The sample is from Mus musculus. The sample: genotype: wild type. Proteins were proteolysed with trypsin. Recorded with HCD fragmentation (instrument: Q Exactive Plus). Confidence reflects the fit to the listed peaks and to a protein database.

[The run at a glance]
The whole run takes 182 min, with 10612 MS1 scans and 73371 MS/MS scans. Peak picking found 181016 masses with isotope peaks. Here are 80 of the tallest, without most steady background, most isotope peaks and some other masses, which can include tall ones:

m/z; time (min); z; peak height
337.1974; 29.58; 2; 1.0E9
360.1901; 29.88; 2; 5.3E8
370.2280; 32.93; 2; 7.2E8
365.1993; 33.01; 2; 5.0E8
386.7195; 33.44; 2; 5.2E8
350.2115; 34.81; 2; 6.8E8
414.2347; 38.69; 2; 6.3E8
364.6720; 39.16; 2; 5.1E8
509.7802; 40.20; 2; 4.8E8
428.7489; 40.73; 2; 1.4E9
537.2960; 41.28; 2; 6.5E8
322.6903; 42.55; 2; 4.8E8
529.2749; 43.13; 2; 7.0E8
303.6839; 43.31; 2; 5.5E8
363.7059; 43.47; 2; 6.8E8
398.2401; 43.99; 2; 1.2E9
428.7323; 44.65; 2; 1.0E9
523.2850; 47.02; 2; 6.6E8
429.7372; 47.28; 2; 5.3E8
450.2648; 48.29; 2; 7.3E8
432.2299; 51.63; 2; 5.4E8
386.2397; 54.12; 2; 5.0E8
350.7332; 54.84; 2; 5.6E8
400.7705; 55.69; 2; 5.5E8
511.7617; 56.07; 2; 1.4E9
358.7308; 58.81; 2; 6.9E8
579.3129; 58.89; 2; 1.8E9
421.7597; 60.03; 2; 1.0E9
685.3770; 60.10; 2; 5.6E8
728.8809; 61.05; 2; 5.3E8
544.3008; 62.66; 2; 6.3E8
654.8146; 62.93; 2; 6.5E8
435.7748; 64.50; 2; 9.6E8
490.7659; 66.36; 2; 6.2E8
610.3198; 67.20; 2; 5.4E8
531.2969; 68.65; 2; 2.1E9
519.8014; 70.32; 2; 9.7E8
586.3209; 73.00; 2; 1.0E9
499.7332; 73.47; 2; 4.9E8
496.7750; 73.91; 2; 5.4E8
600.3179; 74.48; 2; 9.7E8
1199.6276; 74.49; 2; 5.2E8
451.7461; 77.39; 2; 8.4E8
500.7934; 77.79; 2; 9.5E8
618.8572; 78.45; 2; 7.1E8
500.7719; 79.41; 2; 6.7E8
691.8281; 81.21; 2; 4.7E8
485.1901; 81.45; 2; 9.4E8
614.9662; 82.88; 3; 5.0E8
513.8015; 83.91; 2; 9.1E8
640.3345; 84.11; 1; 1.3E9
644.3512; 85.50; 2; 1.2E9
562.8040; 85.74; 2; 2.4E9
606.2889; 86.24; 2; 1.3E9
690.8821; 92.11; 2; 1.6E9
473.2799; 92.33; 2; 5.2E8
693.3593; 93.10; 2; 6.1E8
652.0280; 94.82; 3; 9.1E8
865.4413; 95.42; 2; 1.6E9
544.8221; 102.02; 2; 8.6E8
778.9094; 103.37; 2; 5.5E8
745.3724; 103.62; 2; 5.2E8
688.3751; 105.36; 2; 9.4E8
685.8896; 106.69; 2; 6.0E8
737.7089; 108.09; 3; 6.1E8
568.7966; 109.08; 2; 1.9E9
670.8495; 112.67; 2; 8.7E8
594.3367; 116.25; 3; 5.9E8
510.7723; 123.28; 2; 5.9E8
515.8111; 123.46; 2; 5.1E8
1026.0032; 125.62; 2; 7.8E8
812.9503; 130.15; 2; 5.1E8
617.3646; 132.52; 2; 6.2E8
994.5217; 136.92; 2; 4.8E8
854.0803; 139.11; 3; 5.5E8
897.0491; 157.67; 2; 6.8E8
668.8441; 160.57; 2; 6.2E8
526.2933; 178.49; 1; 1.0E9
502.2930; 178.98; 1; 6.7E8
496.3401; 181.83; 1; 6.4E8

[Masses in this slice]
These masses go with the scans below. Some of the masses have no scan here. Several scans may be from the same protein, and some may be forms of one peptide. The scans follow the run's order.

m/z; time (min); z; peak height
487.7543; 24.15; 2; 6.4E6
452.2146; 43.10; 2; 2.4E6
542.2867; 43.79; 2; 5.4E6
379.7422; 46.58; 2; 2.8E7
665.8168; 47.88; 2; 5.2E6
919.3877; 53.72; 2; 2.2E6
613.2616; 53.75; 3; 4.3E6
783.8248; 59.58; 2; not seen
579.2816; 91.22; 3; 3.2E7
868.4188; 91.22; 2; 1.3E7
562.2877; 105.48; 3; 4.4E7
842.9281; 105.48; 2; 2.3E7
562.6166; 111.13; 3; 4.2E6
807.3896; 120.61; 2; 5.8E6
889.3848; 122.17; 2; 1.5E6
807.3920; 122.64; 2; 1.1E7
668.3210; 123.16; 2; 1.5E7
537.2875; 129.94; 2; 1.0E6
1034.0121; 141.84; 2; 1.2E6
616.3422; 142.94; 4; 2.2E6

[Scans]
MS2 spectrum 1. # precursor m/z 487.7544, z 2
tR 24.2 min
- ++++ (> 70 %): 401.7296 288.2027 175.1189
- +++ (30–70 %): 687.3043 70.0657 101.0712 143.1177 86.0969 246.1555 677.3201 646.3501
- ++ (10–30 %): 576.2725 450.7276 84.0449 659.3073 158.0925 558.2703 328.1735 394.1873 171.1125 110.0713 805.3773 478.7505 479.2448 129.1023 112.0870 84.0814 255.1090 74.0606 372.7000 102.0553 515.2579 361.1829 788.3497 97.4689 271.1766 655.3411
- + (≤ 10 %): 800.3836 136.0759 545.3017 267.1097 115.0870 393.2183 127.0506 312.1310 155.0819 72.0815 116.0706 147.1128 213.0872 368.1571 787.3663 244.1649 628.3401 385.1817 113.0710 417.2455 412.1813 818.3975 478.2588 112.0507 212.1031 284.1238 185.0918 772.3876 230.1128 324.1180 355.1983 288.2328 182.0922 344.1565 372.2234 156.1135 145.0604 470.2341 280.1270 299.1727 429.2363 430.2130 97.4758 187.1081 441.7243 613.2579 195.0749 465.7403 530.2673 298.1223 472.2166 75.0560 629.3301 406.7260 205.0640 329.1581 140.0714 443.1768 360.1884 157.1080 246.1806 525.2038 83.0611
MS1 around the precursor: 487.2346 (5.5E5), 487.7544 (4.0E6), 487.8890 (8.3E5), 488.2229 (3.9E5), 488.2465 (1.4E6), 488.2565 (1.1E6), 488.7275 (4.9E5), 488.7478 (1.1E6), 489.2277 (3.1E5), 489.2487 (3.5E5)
Putative peptide: [+57.0215]-DRTQELR (uncertain); D[+57.0215]RTQELR (outside chance)
Ion assignments for the first candidate: immonium T (74.0606), immonium E-H2O (84.0449), immonium L/I (86.0969), immonium Q (101.0712), immonium E (102.0553), immonium R-NH3 (112.0870), a(1) (145.0604), y(1)-H2O (157.1080), y(1)-NH3 (158.0925), y(1) (175.1189), internal-TQ-H2O (212.1031), internal-TQ (230.1128), y(2)-NH3 (271.1766), y(2) (288.2027), b(2)-NH3 (312.1310), b(2) (329.1581), b(5) 2+ (344.1565), y(6)-NH3 2+ (393.2183), y(6) 2+ (401.7296), y(3) (417.2455), parent-H2O 2+ (478.7505), parent-NH3 2+ (479.2448), internal-RTQE (515.2579), y(4) (545.3017), y(5)-H2O (628.3401), y(5)-NH3 (629.3301), y(5) (646.3501), a(5) (659.3073), b(5) (687.3043), b(6) (800.3836)

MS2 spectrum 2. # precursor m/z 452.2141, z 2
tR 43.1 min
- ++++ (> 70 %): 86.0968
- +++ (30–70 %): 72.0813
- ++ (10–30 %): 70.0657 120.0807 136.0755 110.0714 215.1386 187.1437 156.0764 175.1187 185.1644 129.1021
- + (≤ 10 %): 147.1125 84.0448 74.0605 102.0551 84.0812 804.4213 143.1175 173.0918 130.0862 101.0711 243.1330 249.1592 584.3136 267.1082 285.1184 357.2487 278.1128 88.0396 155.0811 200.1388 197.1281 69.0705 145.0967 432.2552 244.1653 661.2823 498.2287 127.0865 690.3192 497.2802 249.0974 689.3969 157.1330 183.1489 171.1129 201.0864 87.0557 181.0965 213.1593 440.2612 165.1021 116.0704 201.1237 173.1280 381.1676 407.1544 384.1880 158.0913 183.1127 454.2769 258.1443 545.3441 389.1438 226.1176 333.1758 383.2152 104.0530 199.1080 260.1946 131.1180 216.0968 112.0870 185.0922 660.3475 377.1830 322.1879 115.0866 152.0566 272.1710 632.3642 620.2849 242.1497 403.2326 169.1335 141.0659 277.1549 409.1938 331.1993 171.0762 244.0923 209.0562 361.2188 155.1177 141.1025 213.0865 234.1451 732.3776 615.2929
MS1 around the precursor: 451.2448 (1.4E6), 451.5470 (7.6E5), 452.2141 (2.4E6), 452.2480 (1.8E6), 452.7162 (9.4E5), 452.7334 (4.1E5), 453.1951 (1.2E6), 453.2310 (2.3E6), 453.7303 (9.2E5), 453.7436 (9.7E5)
Putative peptide: IEYNVEH (uncertain)
Ion assignments: immonium V (72.0813), immonium E-H2O (84.0448), immonium L/I (86.0968), immonium N (87.0557), immonium E (102.0551), immonium H (110.0714), immonium Y (136.0755), y(1) (156.0764), a(2) (215.1386), b(2) (243.1330), y(2)-H2O (267.1082), internal-YN (278.1128), y(2) (285.1184), internal-YNV (377.1830), y(3) (384.1880), internal-EYN-H2O (389.1438), internal-EYN (407.1544), y(4) (498.2287)

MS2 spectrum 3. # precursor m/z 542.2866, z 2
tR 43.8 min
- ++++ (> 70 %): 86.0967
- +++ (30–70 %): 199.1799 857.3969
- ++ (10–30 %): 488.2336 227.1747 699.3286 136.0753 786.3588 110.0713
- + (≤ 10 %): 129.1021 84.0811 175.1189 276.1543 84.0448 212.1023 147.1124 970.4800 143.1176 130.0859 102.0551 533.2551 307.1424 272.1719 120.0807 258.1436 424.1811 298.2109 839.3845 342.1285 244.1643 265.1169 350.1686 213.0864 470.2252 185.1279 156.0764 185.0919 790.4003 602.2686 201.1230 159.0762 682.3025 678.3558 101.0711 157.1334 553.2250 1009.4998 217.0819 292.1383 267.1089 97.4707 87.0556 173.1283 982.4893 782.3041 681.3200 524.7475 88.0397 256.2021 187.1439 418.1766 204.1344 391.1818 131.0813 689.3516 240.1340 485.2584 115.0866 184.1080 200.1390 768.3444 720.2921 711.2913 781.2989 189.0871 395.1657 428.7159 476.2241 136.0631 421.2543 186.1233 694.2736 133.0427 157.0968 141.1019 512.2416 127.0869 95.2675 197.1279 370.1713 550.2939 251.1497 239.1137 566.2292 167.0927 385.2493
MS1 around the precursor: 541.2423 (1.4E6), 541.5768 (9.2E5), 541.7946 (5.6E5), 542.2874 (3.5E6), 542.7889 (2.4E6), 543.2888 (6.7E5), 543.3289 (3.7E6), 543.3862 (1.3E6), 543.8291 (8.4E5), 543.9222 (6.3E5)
Putative peptide: ILASPNPDEK (secure)
Ion assignments: immonium E-H2O (84.0448), immonium K-NH3 (84.0811), immonium L/I (86.0967), immonium N (87.0556), immonium D (88.0397), immonium E (102.0551), y(1)-H2O (129.1021), y(1)-NH3 (130.0859), internal-AS-CO (131.0813), y(1) (147.1124), internal-SP-CO (157.0968), internal-LA-CO (157.1334), internal-AS (159.0762), internal-PN-CO (184.1080), internal-SP (185.0919), internal-LA (185.1279), a(2) (199.1799), internal-PN (212.1023), internal-PD (213.0864), b(2) (227.1747), y(2)-H2O (258.1436), y(2) (276.1543), b(3) (298.2109), internal-PDE (342.1285), y(6) 2+ (350.1686), internal-ASPN (370.1713), y(3) (391.1818), internal-PNPD (424.1811), y(4)-H2O (470.2252), y(4) (488.2336), internal-PNPDE (553.2250), y(6)-H2O (681.3200), y(6)-NH3 (682.3025), y(6) (699.3286), y(7)-H2O (768.3444), y(7) (786.3588), b(8)-H2O (790.4003), y(8)-H2O (839.3845), y(8) (857.3969), y(9) (970.4800)

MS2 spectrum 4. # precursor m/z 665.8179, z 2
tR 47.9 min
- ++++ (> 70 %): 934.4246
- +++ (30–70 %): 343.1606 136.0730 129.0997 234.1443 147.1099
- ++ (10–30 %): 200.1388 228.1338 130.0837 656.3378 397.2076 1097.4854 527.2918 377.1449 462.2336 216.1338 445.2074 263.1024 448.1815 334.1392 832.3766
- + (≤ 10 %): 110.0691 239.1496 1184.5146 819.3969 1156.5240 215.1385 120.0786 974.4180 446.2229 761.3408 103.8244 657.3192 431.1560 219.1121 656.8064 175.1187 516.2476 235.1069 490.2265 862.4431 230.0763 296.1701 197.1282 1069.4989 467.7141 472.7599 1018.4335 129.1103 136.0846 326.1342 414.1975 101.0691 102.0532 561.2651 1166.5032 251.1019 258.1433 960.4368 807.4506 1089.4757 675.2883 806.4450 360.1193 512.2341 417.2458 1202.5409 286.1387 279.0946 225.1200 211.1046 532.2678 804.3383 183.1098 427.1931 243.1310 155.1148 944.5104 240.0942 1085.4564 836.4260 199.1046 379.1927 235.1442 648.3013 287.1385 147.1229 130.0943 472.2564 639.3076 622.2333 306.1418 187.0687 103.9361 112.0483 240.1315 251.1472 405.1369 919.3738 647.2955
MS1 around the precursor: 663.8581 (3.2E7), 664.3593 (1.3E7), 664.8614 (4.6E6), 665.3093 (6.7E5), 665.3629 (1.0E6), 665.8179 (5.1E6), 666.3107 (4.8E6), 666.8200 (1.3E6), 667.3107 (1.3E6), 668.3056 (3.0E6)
Putative peptide: no reliable match

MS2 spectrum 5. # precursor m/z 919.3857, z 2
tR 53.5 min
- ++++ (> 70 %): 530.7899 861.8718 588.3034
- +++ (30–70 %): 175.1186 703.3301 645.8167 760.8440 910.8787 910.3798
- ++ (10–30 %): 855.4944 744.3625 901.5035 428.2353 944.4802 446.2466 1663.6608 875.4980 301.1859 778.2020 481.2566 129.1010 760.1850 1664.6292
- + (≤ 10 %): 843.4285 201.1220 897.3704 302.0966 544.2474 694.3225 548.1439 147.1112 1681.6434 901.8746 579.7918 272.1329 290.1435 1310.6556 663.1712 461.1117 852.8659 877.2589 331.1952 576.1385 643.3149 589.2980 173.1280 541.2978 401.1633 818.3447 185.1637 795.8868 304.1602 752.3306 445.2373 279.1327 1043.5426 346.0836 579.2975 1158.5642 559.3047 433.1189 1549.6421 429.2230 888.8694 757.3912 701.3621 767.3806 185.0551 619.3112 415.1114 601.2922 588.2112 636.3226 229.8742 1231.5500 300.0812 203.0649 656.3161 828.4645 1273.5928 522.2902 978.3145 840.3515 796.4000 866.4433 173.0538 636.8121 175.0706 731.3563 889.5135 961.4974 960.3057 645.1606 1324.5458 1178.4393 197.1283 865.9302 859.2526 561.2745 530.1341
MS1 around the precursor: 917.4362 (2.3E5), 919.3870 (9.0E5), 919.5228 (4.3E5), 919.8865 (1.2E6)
Putative peptide: DSDDDDDVTVTVDRDR (secure)
Ion assignments: internal-VT-CO (173.1280), a(2) (175.0706), y(1) (175.1186), b(2)-H2O (185.0551), internal-VT (201.1220), b(2) (203.0649), y(2)-H2O (272.1329), y(2) (290.1435), b(3)-H2O (300.0812), b(4)-H2O (415.1114), y(3)-H2O (428.2353), y(3)-NH3 (429.2230), b(4) (433.1189), y(3) (446.2466), internal-DDDD (461.1117), y(8) 2+ (481.2566), b(5)-H2O (530.1341), y(9) 2+ (530.7899), y(4)-NH3 (544.2474), b(5) (548.1439), y(4) (561.2745), y(10)-H2O 2+ (579.2975), y(10)-NH3 2+ (579.7918), y(10) 2+ (588.3034), y(11)-H2O 2+ (636.8121), y(5)-NH3 (643.3149), b(6)-H2O (645.1606), y(11) 2+ (645.8167), b(6) (663.1712), y(12)-H2O 2+ (694.3225), y(12) 2+ (703.3301), y(6)-NH3 (744.3625), y(13)-NH3 2+ (752.3306), b(7)-H2O (760.1850), y(13) 2+ (760.8440), b(7) (778.2020), y(7)-NH3 (843.4285), y(15)-H2O 2+ (852.8659), b(8)-H2O (859.2526), y(15) 2+ (861.8718), b(8) (877.2589), parent-H2O 2+ (910.3798), parent-NH3 2+ (910.8787), y(8)-NH3 (944.4802), b(9)-H2O (960.3057), y(8) (961.4974), b(9) (978.3145), y(9)-NH3 (1043.5426), y(10)-NH3 (1158.5642), b(11) (1178.4393), y(11)-NH3 (1273.5928), b(15) (1663.6608)

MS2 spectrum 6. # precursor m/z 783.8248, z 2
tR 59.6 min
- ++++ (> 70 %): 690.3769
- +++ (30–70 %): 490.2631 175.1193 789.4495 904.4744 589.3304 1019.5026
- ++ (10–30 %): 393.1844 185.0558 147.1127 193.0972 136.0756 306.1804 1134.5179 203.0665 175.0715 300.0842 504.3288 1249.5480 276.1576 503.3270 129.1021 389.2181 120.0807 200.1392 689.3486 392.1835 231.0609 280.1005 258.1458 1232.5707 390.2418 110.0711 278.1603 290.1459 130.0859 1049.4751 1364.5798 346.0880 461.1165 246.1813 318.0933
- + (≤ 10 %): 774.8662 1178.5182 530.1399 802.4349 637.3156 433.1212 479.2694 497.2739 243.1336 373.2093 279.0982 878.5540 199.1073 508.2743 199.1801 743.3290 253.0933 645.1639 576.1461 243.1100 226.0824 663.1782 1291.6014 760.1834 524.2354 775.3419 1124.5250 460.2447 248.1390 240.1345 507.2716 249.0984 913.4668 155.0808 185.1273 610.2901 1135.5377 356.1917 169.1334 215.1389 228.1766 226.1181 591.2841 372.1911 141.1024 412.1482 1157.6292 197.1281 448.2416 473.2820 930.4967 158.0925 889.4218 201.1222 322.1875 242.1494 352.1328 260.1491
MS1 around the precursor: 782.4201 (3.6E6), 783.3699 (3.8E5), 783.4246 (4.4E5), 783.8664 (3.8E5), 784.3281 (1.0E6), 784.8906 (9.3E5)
Against scan 5, this peptide measures about 271.12 Da lighter. Recurring here: scan 5's b(2), b(4), b(6), y(1) and y(2). Moved by the same mass: that scan's y(8) to 690.3769 (y(6) here).
Putative peptide: DSDDDDDVTVTVDR (secure)
Ion assignments: y(1)-NH3 (158.0925), a(2) (175.0715), y(1) (175.1193), b(2)-H2O (185.0558), internal-VT (201.1222), b(2) (203.0665), internal-DD (231.0609), y(2) (290.1459), b(3)-H2O (300.0842), b(3) (318.0933), internal-DDD (346.0880), y(3)-NH3 (372.1911), y(3) (389.2181), b(4) (433.1212), internal-DDDD (461.1165), y(4) (490.2631), b(5)-H2O (530.1399), y(5) (589.3304), b(6)-H2O (645.1639), b(6) (663.1782), y(6) (690.3769), y(7) (789.4495), y(8) (904.4744), y(9) (1019.5026), y(11) (1249.5480), y(12) (1364.5798)

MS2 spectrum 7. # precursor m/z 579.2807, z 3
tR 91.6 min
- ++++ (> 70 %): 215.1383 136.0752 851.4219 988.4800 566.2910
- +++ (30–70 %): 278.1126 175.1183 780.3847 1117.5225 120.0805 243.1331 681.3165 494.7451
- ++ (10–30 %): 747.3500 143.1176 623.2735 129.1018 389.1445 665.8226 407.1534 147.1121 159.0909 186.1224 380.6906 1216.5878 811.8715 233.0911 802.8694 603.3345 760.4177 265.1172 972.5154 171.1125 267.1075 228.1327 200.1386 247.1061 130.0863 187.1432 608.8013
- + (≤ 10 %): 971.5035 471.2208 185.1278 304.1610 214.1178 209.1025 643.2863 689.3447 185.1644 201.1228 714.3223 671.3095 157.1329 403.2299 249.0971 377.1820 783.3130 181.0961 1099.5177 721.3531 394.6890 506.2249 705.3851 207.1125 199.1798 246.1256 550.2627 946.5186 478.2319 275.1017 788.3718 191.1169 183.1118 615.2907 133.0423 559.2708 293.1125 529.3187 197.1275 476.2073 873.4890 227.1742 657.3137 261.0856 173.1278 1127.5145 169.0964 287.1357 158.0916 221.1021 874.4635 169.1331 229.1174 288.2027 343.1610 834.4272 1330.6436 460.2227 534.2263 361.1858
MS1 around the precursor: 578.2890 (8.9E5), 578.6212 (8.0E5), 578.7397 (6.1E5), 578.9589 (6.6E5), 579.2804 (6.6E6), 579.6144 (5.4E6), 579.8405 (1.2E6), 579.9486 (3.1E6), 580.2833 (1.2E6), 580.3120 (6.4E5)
Putative peptide: IEYNVEHAVDYVER (secure)
Ion assignments: immonium Y (136.0752), internal-AV-CO (143.1176), y(1)-NH3 (158.0916), internal-AV (171.1125), y(1) (175.1183), internal-NV-CO (186.1224), internal-VE-CO (201.1228), internal-HA (209.1025), internal-NV (214.1178), a(2) (215.1383), internal-VE (229.1174), b(2) (243.1331), internal-EH-H2O (249.0971), internal-EY-CO (265.1172), internal-EH (267.1075), internal-EY-H2O (275.1017), internal-YN (278.1126), y(2)-NH3 (287.1357), internal-EY (293.1125), y(2) (304.1610), internal-NVE (343.1610), internal-YNV (377.1820), internal-EYN-H2O (389.1445), y(3) (403.2299), internal-EYN (407.1534), y(8) 2+ (494.7451), internal-EYNV (506.2249), y(9)-H2O 2+ (550.2627), y(9) 2+ (559.2708), y(4) (566.2910), y(10) 2+ (608.8013), y(11)-NH3 2+ (657.3137), y(11) 2+ (665.8226), y(5) (681.3165), y(12) 2+ (747.3500), y(6) (780.3847), y(13)-H2O 2+ (802.8694), y(13) 2+ (811.8715), y(7) (851.4219), y(8) (988.4800), y(9)-H2O (1099.5177), y(9) (1117.5225), y(10) (1216.5878), y(11) (1330.6436)

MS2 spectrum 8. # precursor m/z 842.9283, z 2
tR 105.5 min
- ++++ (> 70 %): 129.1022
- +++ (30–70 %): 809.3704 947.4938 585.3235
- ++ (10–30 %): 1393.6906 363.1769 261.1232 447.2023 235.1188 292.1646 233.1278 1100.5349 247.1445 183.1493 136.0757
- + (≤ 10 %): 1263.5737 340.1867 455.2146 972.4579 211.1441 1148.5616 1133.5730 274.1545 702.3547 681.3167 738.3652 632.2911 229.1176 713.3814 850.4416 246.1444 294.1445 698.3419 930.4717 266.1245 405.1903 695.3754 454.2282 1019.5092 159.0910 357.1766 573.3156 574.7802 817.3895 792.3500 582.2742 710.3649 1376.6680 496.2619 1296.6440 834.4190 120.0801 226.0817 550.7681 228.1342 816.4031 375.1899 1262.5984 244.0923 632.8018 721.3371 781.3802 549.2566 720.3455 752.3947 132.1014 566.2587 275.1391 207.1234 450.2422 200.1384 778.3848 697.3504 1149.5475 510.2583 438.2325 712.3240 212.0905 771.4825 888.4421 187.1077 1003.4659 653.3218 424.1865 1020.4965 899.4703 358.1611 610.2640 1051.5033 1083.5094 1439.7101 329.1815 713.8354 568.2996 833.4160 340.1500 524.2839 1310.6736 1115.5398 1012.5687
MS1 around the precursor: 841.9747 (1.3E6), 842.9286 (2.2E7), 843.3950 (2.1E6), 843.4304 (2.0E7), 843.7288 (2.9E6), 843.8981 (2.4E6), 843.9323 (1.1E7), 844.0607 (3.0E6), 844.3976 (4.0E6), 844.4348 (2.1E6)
Putative peptide: KYPYWPHQPIENL (secure)
Ion assignments: y(1) (132.1014), immonium Y (136.0757), immonium W (159.0910), y(2)-H2O (228.1342), y(2)-NH3 (229.1176), y(2) (246.1444), b(2)-H2O (274.1545), b(2)-NH3 (275.1391), b(2) (292.1646), internal-PIE (340.1867), y(3)-H2O (357.1766), y(3)-NH3 (358.1611), internal-PHQ (363.1769), y(3) (375.1899), internal-YPY (424.1865), internal-PYW (447.2023), internal-PIEN (454.2282), internal-WPHQ (549.2566), b(8) 2+ (550.7681), y(5)-NH3 (568.2996), internal-PHQPI (573.3156), y(5) (585.3235), internal-YPYW (610.2640), internal-PYWPH (681.3167), y(6)-H2O (695.3754), y(11) 2+ (697.3504), internal-PHQPIE (702.3547), a(5) (710.3649), y(6) (713.3814), b(5)-NH3 (721.3371), b(5) (738.3652), internal-PYWPHQ (809.3704), b(6)-H2O (817.3895), y(7)-NH3 (833.4160), parent-NH3 2+ (834.4190), y(7) (850.4416), y(8)-NH3 (930.4717), y(8) (947.4938), b(7) (972.4579), b(8)-NH3 (1083.5094), b(8) (1100.5349), y(9) (1133.5730), y(10) (1296.6440), b(10) (1310.6736), y(11)-NH3 (1376.6680), y(11) (1393.6906), b(11) (1439.7101)

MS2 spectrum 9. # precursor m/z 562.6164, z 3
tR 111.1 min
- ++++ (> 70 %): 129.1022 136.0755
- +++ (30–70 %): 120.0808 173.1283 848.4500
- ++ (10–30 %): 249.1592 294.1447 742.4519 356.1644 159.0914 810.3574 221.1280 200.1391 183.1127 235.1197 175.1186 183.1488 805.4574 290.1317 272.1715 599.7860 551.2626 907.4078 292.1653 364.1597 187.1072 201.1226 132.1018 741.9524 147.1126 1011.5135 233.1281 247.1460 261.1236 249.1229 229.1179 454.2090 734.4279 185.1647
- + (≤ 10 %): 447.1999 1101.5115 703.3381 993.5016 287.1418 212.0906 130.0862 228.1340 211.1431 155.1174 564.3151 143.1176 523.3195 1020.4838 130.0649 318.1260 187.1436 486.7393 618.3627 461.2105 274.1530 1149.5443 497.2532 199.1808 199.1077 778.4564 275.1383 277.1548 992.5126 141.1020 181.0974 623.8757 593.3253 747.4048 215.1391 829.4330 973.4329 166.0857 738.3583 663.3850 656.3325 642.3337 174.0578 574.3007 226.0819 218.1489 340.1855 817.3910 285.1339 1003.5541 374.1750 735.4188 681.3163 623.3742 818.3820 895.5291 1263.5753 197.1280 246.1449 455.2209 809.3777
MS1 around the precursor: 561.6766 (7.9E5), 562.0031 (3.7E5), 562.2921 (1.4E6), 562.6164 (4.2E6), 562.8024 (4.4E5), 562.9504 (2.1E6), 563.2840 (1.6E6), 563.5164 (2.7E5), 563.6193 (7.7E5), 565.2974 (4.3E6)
Against scan 8, this peptide measures about 0.99 Da heavier. Recurring here: that scan's b(2), b(5), y(1) and y(2). Shifted by that mass, divided by the ion's charge: that scan's b(8) to 1101.5115, b(8) 2+ to 551.2626.
Putative peptide: KYPYWPHQ[+0.9840]PIENL (probable)
Ion assignments: y(1) (132.1018), immonium Y (136.0755), immonium W (159.0914), y(2)-H2O (228.1340), y(2)-NH3 (229.1179), y(2) (246.1449), b(2)-H2O (274.1530), b(2)-NH3 (275.1383), b(2) (292.1653), b(7) 2+ (486.7393), b(8) 2+ (551.2626), b(9) 2+ (599.7860), b(10) 2+ (656.3325), b(5) (738.3583), b(6)-NH3 (818.3820), b(8) (1101.5115)

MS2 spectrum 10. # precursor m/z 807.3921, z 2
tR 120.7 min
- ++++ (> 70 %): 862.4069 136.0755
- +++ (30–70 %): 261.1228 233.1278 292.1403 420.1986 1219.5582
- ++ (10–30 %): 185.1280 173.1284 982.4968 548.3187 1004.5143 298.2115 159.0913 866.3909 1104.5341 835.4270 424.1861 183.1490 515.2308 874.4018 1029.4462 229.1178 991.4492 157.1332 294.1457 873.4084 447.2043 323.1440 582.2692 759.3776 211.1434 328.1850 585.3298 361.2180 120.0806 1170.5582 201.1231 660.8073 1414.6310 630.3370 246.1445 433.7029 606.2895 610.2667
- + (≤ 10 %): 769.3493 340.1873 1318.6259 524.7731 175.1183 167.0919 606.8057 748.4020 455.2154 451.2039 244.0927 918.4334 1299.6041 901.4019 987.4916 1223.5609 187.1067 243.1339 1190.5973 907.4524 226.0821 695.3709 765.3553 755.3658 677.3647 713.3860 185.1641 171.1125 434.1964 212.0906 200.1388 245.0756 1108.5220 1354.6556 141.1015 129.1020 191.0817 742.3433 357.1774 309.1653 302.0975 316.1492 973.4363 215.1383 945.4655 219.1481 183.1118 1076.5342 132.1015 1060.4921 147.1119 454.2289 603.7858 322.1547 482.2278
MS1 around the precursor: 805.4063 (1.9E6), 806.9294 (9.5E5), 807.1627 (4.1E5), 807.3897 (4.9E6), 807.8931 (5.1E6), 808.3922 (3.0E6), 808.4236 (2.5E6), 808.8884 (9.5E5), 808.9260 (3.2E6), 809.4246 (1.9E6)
Against scan 8, the neutral mass is about 71.07 Da lighter. Recurring here: that scan's y(1), y(2), y(5) and y(6). Moved by the same mass, divided by the ion's charge: scan 8's b(7) to 901.4019 (b(6) here), b(8) to 1029.4462 (b(7) here), b(8) 2+ to 515.2308 (b(7) 2+ here).
Putative peptide: YPYWPH[+57.0215]QPIENL (probable)
Ion assignments: y(1) (132.1015), immonium Y (136.0755), immonium W (159.0913), y(2)-NH3 (229.1178), a(2) (233.1278), y(2) (246.1445), b(2) (261.1228), internal-PIE (340.1873), y(3)-H2O (357.1774), internal-PH[+57.0215]Q (420.1986), b(3) (424.1861), internal-PYW (447.2043), b(6) 2+ (451.2039), y(7) 2+ (454.2289), b(7) 2+ (515.2308), a(4) (582.2692), y(5) (585.3298), b(4) (610.2667), internal-PH[+57.0215]QPI (630.3370), y(6)-H2O (695.3709), y(6) (713.3860), internal-PH[+57.0215]QPIE (759.3776), internal-PYWPH[+57.0215]Q (866.3909), a(6) (873.4084), b(6) (901.4019), y(7) (907.4524), y(8)-NH3 (987.4916), y(8) (1004.5143), b(7) (1029.4462), y(9) (1190.5973)

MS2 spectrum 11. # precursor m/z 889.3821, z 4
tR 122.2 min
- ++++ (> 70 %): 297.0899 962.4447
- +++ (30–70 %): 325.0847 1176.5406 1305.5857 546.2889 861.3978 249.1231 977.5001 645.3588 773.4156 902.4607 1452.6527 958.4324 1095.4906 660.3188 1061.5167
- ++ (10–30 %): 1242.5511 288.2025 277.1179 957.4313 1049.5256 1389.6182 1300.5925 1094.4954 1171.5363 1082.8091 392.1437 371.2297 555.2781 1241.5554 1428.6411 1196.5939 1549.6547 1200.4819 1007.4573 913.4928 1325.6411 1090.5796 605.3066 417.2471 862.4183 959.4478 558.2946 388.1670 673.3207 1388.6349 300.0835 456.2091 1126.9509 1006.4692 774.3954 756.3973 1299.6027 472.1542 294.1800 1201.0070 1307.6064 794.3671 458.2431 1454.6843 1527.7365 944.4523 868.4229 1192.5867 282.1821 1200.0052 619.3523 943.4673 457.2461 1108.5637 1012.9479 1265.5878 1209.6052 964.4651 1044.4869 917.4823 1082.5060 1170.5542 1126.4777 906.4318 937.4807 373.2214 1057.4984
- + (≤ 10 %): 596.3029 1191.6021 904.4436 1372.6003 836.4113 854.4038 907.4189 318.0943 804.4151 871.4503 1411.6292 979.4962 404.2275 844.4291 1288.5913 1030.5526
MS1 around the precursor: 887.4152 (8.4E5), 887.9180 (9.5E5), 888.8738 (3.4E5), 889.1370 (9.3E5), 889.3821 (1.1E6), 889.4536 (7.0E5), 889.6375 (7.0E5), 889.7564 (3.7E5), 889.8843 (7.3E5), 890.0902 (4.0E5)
Putative peptide: DSDDDDDVTVTVDRDRFM[+15.9949]DEFFEQVEEIR at M+1 (probable)
Ion assignments: y(2) (288.2025), b(3)-H2O (300.0835), b(3) (318.0943), y(3) (417.2471), y(4) (546.2889), y(5) (645.3588), y(6)-NH3 (756.3973), y(6) (773.4156), y(12) 2+ (794.3671), y(7) (902.4607), y(23) 3+ (964.4651), y(8) (1049.5256), y(9) (1196.5939), y(10) (1325.6411)

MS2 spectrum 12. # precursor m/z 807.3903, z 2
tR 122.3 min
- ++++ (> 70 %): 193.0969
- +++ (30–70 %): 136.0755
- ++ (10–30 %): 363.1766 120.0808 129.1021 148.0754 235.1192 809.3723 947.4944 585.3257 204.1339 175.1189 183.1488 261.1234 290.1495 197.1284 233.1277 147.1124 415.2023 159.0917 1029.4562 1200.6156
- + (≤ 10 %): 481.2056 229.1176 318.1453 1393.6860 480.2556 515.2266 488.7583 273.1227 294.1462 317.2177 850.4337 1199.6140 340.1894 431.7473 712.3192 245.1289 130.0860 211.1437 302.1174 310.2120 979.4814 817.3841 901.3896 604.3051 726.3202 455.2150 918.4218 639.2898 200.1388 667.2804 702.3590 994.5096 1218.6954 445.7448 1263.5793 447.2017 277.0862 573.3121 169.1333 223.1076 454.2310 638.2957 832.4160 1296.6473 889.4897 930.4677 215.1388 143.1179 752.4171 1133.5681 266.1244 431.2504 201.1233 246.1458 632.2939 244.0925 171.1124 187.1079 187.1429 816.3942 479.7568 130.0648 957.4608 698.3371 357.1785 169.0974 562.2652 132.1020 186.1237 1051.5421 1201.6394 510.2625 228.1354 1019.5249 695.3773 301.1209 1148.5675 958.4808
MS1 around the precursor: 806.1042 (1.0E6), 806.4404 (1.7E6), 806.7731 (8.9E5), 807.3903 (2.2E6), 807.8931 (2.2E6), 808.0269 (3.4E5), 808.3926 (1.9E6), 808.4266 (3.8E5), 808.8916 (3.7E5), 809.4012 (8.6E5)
The same precursor as scan 10, but 2 min later. A modification may sit on another residue here, which would move the fragments between the two sites. Shared peaks include that scan's b(6), b(7), b(7) 2+, y(1), y(2) and y(5).
Putative peptide: [+57.0215]-YPYWPHQPIENL (probable)
Ion assignments: y(1) (132.1020), immonium Y (136.0755), immonium W (159.0917), a(1) (193.0969), y(2)-H2O (228.1354), y(2)-NH3 (229.1176), y(2) (246.1458), a(2) (290.1495), b(2) (318.1453), y(3)-H2O (357.1785), internal-PHQ (363.1766), internal-PYW (447.2017), internal-PIEN (454.2310), b(3) (481.2056), b(7) 2+ (515.2266), internal-PHQPI (573.3121), y(5) (585.3257), a(4) (639.2898), b(4) (667.2804), y(6)-H2O (695.3773), internal-PHQPIE (702.3590), internal-PYWPHQ (809.3723), y(7)-H2O (832.4160), y(7) (850.4337), b(6) (901.3896), y(8)-NH3 (930.4677), y(8) (947.4944), b(7) (1029.4562), y(9) (1133.5681), y(10) (1296.6473), y(11) (1393.6860)

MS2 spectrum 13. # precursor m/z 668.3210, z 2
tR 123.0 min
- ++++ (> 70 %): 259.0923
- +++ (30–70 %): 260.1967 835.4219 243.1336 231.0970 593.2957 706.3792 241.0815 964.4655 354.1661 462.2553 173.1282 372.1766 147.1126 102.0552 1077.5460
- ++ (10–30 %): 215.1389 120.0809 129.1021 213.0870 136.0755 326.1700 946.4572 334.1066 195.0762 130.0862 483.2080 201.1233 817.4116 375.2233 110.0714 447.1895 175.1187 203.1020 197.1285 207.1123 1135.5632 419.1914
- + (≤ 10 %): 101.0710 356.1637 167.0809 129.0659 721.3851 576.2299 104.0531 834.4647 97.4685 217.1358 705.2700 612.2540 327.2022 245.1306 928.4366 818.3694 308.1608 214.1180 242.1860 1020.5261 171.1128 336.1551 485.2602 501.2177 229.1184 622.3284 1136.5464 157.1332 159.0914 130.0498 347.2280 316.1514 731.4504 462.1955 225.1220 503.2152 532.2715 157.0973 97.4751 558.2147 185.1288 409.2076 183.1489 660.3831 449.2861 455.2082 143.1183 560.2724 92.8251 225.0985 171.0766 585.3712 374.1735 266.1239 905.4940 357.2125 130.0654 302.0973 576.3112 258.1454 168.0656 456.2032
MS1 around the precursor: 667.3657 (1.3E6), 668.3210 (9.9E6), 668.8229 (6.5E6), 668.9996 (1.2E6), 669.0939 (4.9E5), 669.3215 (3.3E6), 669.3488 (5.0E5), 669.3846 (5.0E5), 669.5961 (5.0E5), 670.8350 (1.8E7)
Putative peptide: EELEELMSDIK (secure)
Ion assignments: a(1) (102.0552), immonium M (104.0531), y(1)-H2O (129.1021), y(1)-NH3 (130.0862), y(1) (147.1126), internal-DI-CO (201.1233), internal-EL-CO (215.1389), internal-LM-CO (217.1358), internal-EL-H2O (225.1220), internal-DI (229.1184), a(2) (231.0970), b(2)-H2O (241.0815), y(2)-H2O (242.1860), internal-EL (243.1336), internal-LM (245.1306), b(2) (259.0923), y(2) (260.1967), internal-SDI (316.1514), internal-MSD (334.1066), b(3)-H2O (354.1661), internal-ELM-H2O (356.1637), y(3)-H2O (357.2125), b(3) (372.1766), internal-ELM (374.1735), y(3) (375.2233), y(7)-H2O 2+ (409.2076), internal-LMSD (447.1895), y(4) (462.2553), b(4)-H2O (483.2080), internal-LEEL (485.2602), b(4) (501.2177), internal-EELM (503.2152), y(5) (593.2957), b(5)-H2O (612.2540), y(6) (706.3792), y(7)-H2O (817.4116), y(7) (835.4219), y(8)-H2O (946.4572), y(8) (964.4655), y(9) (1077.5460)

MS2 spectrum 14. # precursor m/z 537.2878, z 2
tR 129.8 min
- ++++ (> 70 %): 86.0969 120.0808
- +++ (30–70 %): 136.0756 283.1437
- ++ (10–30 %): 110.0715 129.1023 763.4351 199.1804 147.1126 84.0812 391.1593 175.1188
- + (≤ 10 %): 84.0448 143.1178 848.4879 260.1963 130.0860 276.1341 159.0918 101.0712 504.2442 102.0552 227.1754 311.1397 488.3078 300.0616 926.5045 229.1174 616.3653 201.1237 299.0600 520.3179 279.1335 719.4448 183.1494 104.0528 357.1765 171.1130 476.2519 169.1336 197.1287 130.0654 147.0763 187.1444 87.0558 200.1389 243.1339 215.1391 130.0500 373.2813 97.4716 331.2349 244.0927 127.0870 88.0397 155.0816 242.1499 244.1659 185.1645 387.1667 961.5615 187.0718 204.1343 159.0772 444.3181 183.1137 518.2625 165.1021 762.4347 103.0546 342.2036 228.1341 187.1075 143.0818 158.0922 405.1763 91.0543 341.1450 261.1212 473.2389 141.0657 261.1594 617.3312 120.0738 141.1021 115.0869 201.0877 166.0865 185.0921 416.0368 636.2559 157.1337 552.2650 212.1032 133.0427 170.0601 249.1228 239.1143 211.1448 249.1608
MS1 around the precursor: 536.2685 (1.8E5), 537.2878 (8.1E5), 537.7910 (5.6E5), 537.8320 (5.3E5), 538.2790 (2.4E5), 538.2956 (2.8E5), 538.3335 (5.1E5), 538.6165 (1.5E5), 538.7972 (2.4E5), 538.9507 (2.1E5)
Putative peptide: FYFQDLIK (secure)
Ion assignments: immonium Q-NH3 (84.0448), immonium K-NH3 (84.0812), immonium L/I (86.0969), immonium D (88.0397), immonium Q (101.0712), immonium F (120.0808), y(1)-H2O (129.1023), y(1)-NH3 (130.0860), immonium Y (136.0756), y(1) (147.1126), internal-DL-CO (201.1237), internal-DL (229.1174), internal-QD (244.0927), y(2) (260.1963), internal-FQ (276.1341), a(2) (283.1437), b(2) (311.1397), internal-DLI (342.2036), internal-QDL (357.1765), y(3) (373.2813), internal-FQD (391.1593), y(4) (488.3078), internal-FQDL (504.2442), y(5) (616.3653), y(6) (763.4351), y(7) (926.5045)
Likely interfering peptide: LLEFQLALK, 2+, precursor 537.83. Ions: b(2) (227.1754), y(3) (331.2349), y(4) (444.3181), y(6) (719.4448), y(7) (848.4879)

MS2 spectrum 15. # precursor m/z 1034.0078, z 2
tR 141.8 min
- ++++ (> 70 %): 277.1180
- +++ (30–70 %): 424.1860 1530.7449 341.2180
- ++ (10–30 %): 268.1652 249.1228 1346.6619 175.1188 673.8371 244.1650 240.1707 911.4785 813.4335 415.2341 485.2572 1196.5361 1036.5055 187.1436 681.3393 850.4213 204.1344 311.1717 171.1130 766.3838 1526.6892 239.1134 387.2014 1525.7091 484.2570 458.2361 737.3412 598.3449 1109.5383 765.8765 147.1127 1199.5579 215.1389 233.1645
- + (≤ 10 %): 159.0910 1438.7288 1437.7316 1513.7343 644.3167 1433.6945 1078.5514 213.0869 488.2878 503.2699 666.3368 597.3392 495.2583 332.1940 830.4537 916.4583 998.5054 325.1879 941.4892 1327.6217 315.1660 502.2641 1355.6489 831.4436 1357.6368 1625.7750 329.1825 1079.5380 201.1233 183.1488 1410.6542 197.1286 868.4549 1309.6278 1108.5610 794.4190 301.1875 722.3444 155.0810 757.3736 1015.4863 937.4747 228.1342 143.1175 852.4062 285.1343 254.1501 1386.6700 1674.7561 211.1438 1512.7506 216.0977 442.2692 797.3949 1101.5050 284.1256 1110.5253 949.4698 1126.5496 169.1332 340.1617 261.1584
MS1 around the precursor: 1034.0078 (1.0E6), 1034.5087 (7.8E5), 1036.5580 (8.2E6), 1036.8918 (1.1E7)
Putative peptide: FEFIPSPGNHFIWYQGK (secure)
Ion assignments: y(1) (147.1127), immonium W (159.0910), y(2) (204.1344), a(2) (249.1228), b(2) (277.1180), y(3)-NH3 (315.1660), y(3) (332.1940), b(3) (424.1860), y(4) (495.2583), internal-PGNHFI (666.3368), y(11) 2+ (673.8371), y(5) (681.3393), y(13)-NH3 2+ (757.3736), y(13) 2+ (765.8765), y(13) 2+ isotope (766.3838), y(6) (794.4190), y(7) (941.4892), y(8) (1078.5514), y(11) (1346.6619), b(12) (1386.6700), y(12) (1433.6945), y(13)-H2O (1512.7506), y(13)-NH3 (1513.7343), y(13) (1530.7449)

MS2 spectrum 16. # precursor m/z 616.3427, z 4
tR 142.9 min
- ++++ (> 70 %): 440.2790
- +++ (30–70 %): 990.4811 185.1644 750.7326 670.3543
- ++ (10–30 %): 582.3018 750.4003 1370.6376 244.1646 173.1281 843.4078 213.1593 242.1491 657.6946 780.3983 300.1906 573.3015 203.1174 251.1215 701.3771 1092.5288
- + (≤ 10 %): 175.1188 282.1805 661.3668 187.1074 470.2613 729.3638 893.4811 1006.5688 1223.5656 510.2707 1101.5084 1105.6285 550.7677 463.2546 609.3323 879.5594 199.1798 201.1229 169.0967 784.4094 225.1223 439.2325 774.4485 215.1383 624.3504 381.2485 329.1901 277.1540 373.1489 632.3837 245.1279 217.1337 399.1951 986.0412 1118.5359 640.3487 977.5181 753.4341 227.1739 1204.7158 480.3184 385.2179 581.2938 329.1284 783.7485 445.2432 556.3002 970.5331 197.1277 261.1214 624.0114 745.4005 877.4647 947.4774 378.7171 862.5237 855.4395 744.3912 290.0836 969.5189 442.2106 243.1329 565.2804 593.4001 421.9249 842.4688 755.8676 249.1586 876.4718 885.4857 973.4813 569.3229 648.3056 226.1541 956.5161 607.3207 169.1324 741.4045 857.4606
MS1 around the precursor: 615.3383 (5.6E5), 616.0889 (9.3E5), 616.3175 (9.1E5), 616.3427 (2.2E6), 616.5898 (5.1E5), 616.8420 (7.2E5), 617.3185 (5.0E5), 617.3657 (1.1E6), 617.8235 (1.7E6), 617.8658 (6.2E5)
Putative peptide: IVFMTTNYIDRLDPALIRPGR at M+1 (probable)
Ion assignments: y(1) (175.1188), a(2) (185.1644), b(2) (213.1593), internal-PAL (282.1805), y(3) (329.1901), internal-IDR (385.2179), y(11) 3+ (421.9249), y(8) 2+ (440.2790), y(16) 3+ (624.0114), y(16) 3+ isotope (624.3504), y(11) 2+ (632.3837), y(17) 3+ (657.6946), y(18) 3+ (701.3771), y(19) 3+ (750.4003), y(19) 3+ isotope (750.7326), y(8)-NH3 (862.5237), y(15)-NH3 2+ (876.4718), y(8) (879.5594), y(17)-NH3 2+ (977.5181), y(17) 2+ (986.0412)

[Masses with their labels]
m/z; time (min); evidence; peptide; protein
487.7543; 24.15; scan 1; [+57.0215]-DRTQELR (site uncertain); Stx1a (or a close relative)
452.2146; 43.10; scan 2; IEYNVEH (only a guess); Stx1a (or a close relative), if the peptide is right
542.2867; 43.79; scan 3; ILASPNPDEK; Stx1a
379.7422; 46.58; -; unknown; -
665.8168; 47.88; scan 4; unknown; -
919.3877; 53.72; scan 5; DSDDDDDVTVTVDRDR; Stx1a
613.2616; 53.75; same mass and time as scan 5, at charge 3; DSDDDDDVTVTVDRDR; Stx1a
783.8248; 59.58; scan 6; DSDDDDDVTVTVDR; Stx1a
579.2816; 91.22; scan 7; IEYNVEHAVDYVER; Stx1a
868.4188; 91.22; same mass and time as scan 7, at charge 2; IEYNVEHAVDYVER; Stx1a
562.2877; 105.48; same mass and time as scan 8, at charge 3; KYPYWPHQPIENL; Atp5pd
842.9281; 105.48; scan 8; KYPYWPHQPIENL; Atp5pd
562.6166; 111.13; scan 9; KYPYWPHQ[+0.9840]PIENL; Atp5pd
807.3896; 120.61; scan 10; YPYWPH[+57.0215]QPIENL; Atp5pd
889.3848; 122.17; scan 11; DSDDDDDVTVTVDRDRFM[+15.9949]DEFFEQVEEIR at M+1; Stx1a
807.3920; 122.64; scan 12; [+57.0215]-YPYWPHQPIENL; Atp5pd
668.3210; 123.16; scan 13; EELEELMSDIK; Stx1a
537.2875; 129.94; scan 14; FYFQDLIK; Camkk2
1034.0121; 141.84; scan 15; FEFIPSPGNHFIWYQGK; Bcs1l
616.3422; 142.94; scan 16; IVFMTTNYIDRLDPALIRPGR at M+1; Bcs1l

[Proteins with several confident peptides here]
- Scans 1, 3, 5, 6, 7, 11 and 13: 7 peptides of Syntaxin-1A (Stx1a, O35526). These scans cover residues 3-9, 13-41, 61-70, 73-83 and 233-246 of its 288 residues. 1 of the peptides could also come from a close relative. Scan 2 may belong here too.
- Scans 8, 9, 10 and 12: 2 peptides of ATP synthase peripheral stalk subunit d, mitochondrial (Atp5pd, Q9DCX2). These scans cover residues 149-161 of its 161 residues.
- Scans 15 and 16: 2 peptides of Mitochondrial chaperone BCS1 (Bcs1l, Q9CZP5). These scans cover residues 95-111 and 326-346 of its 418 residues.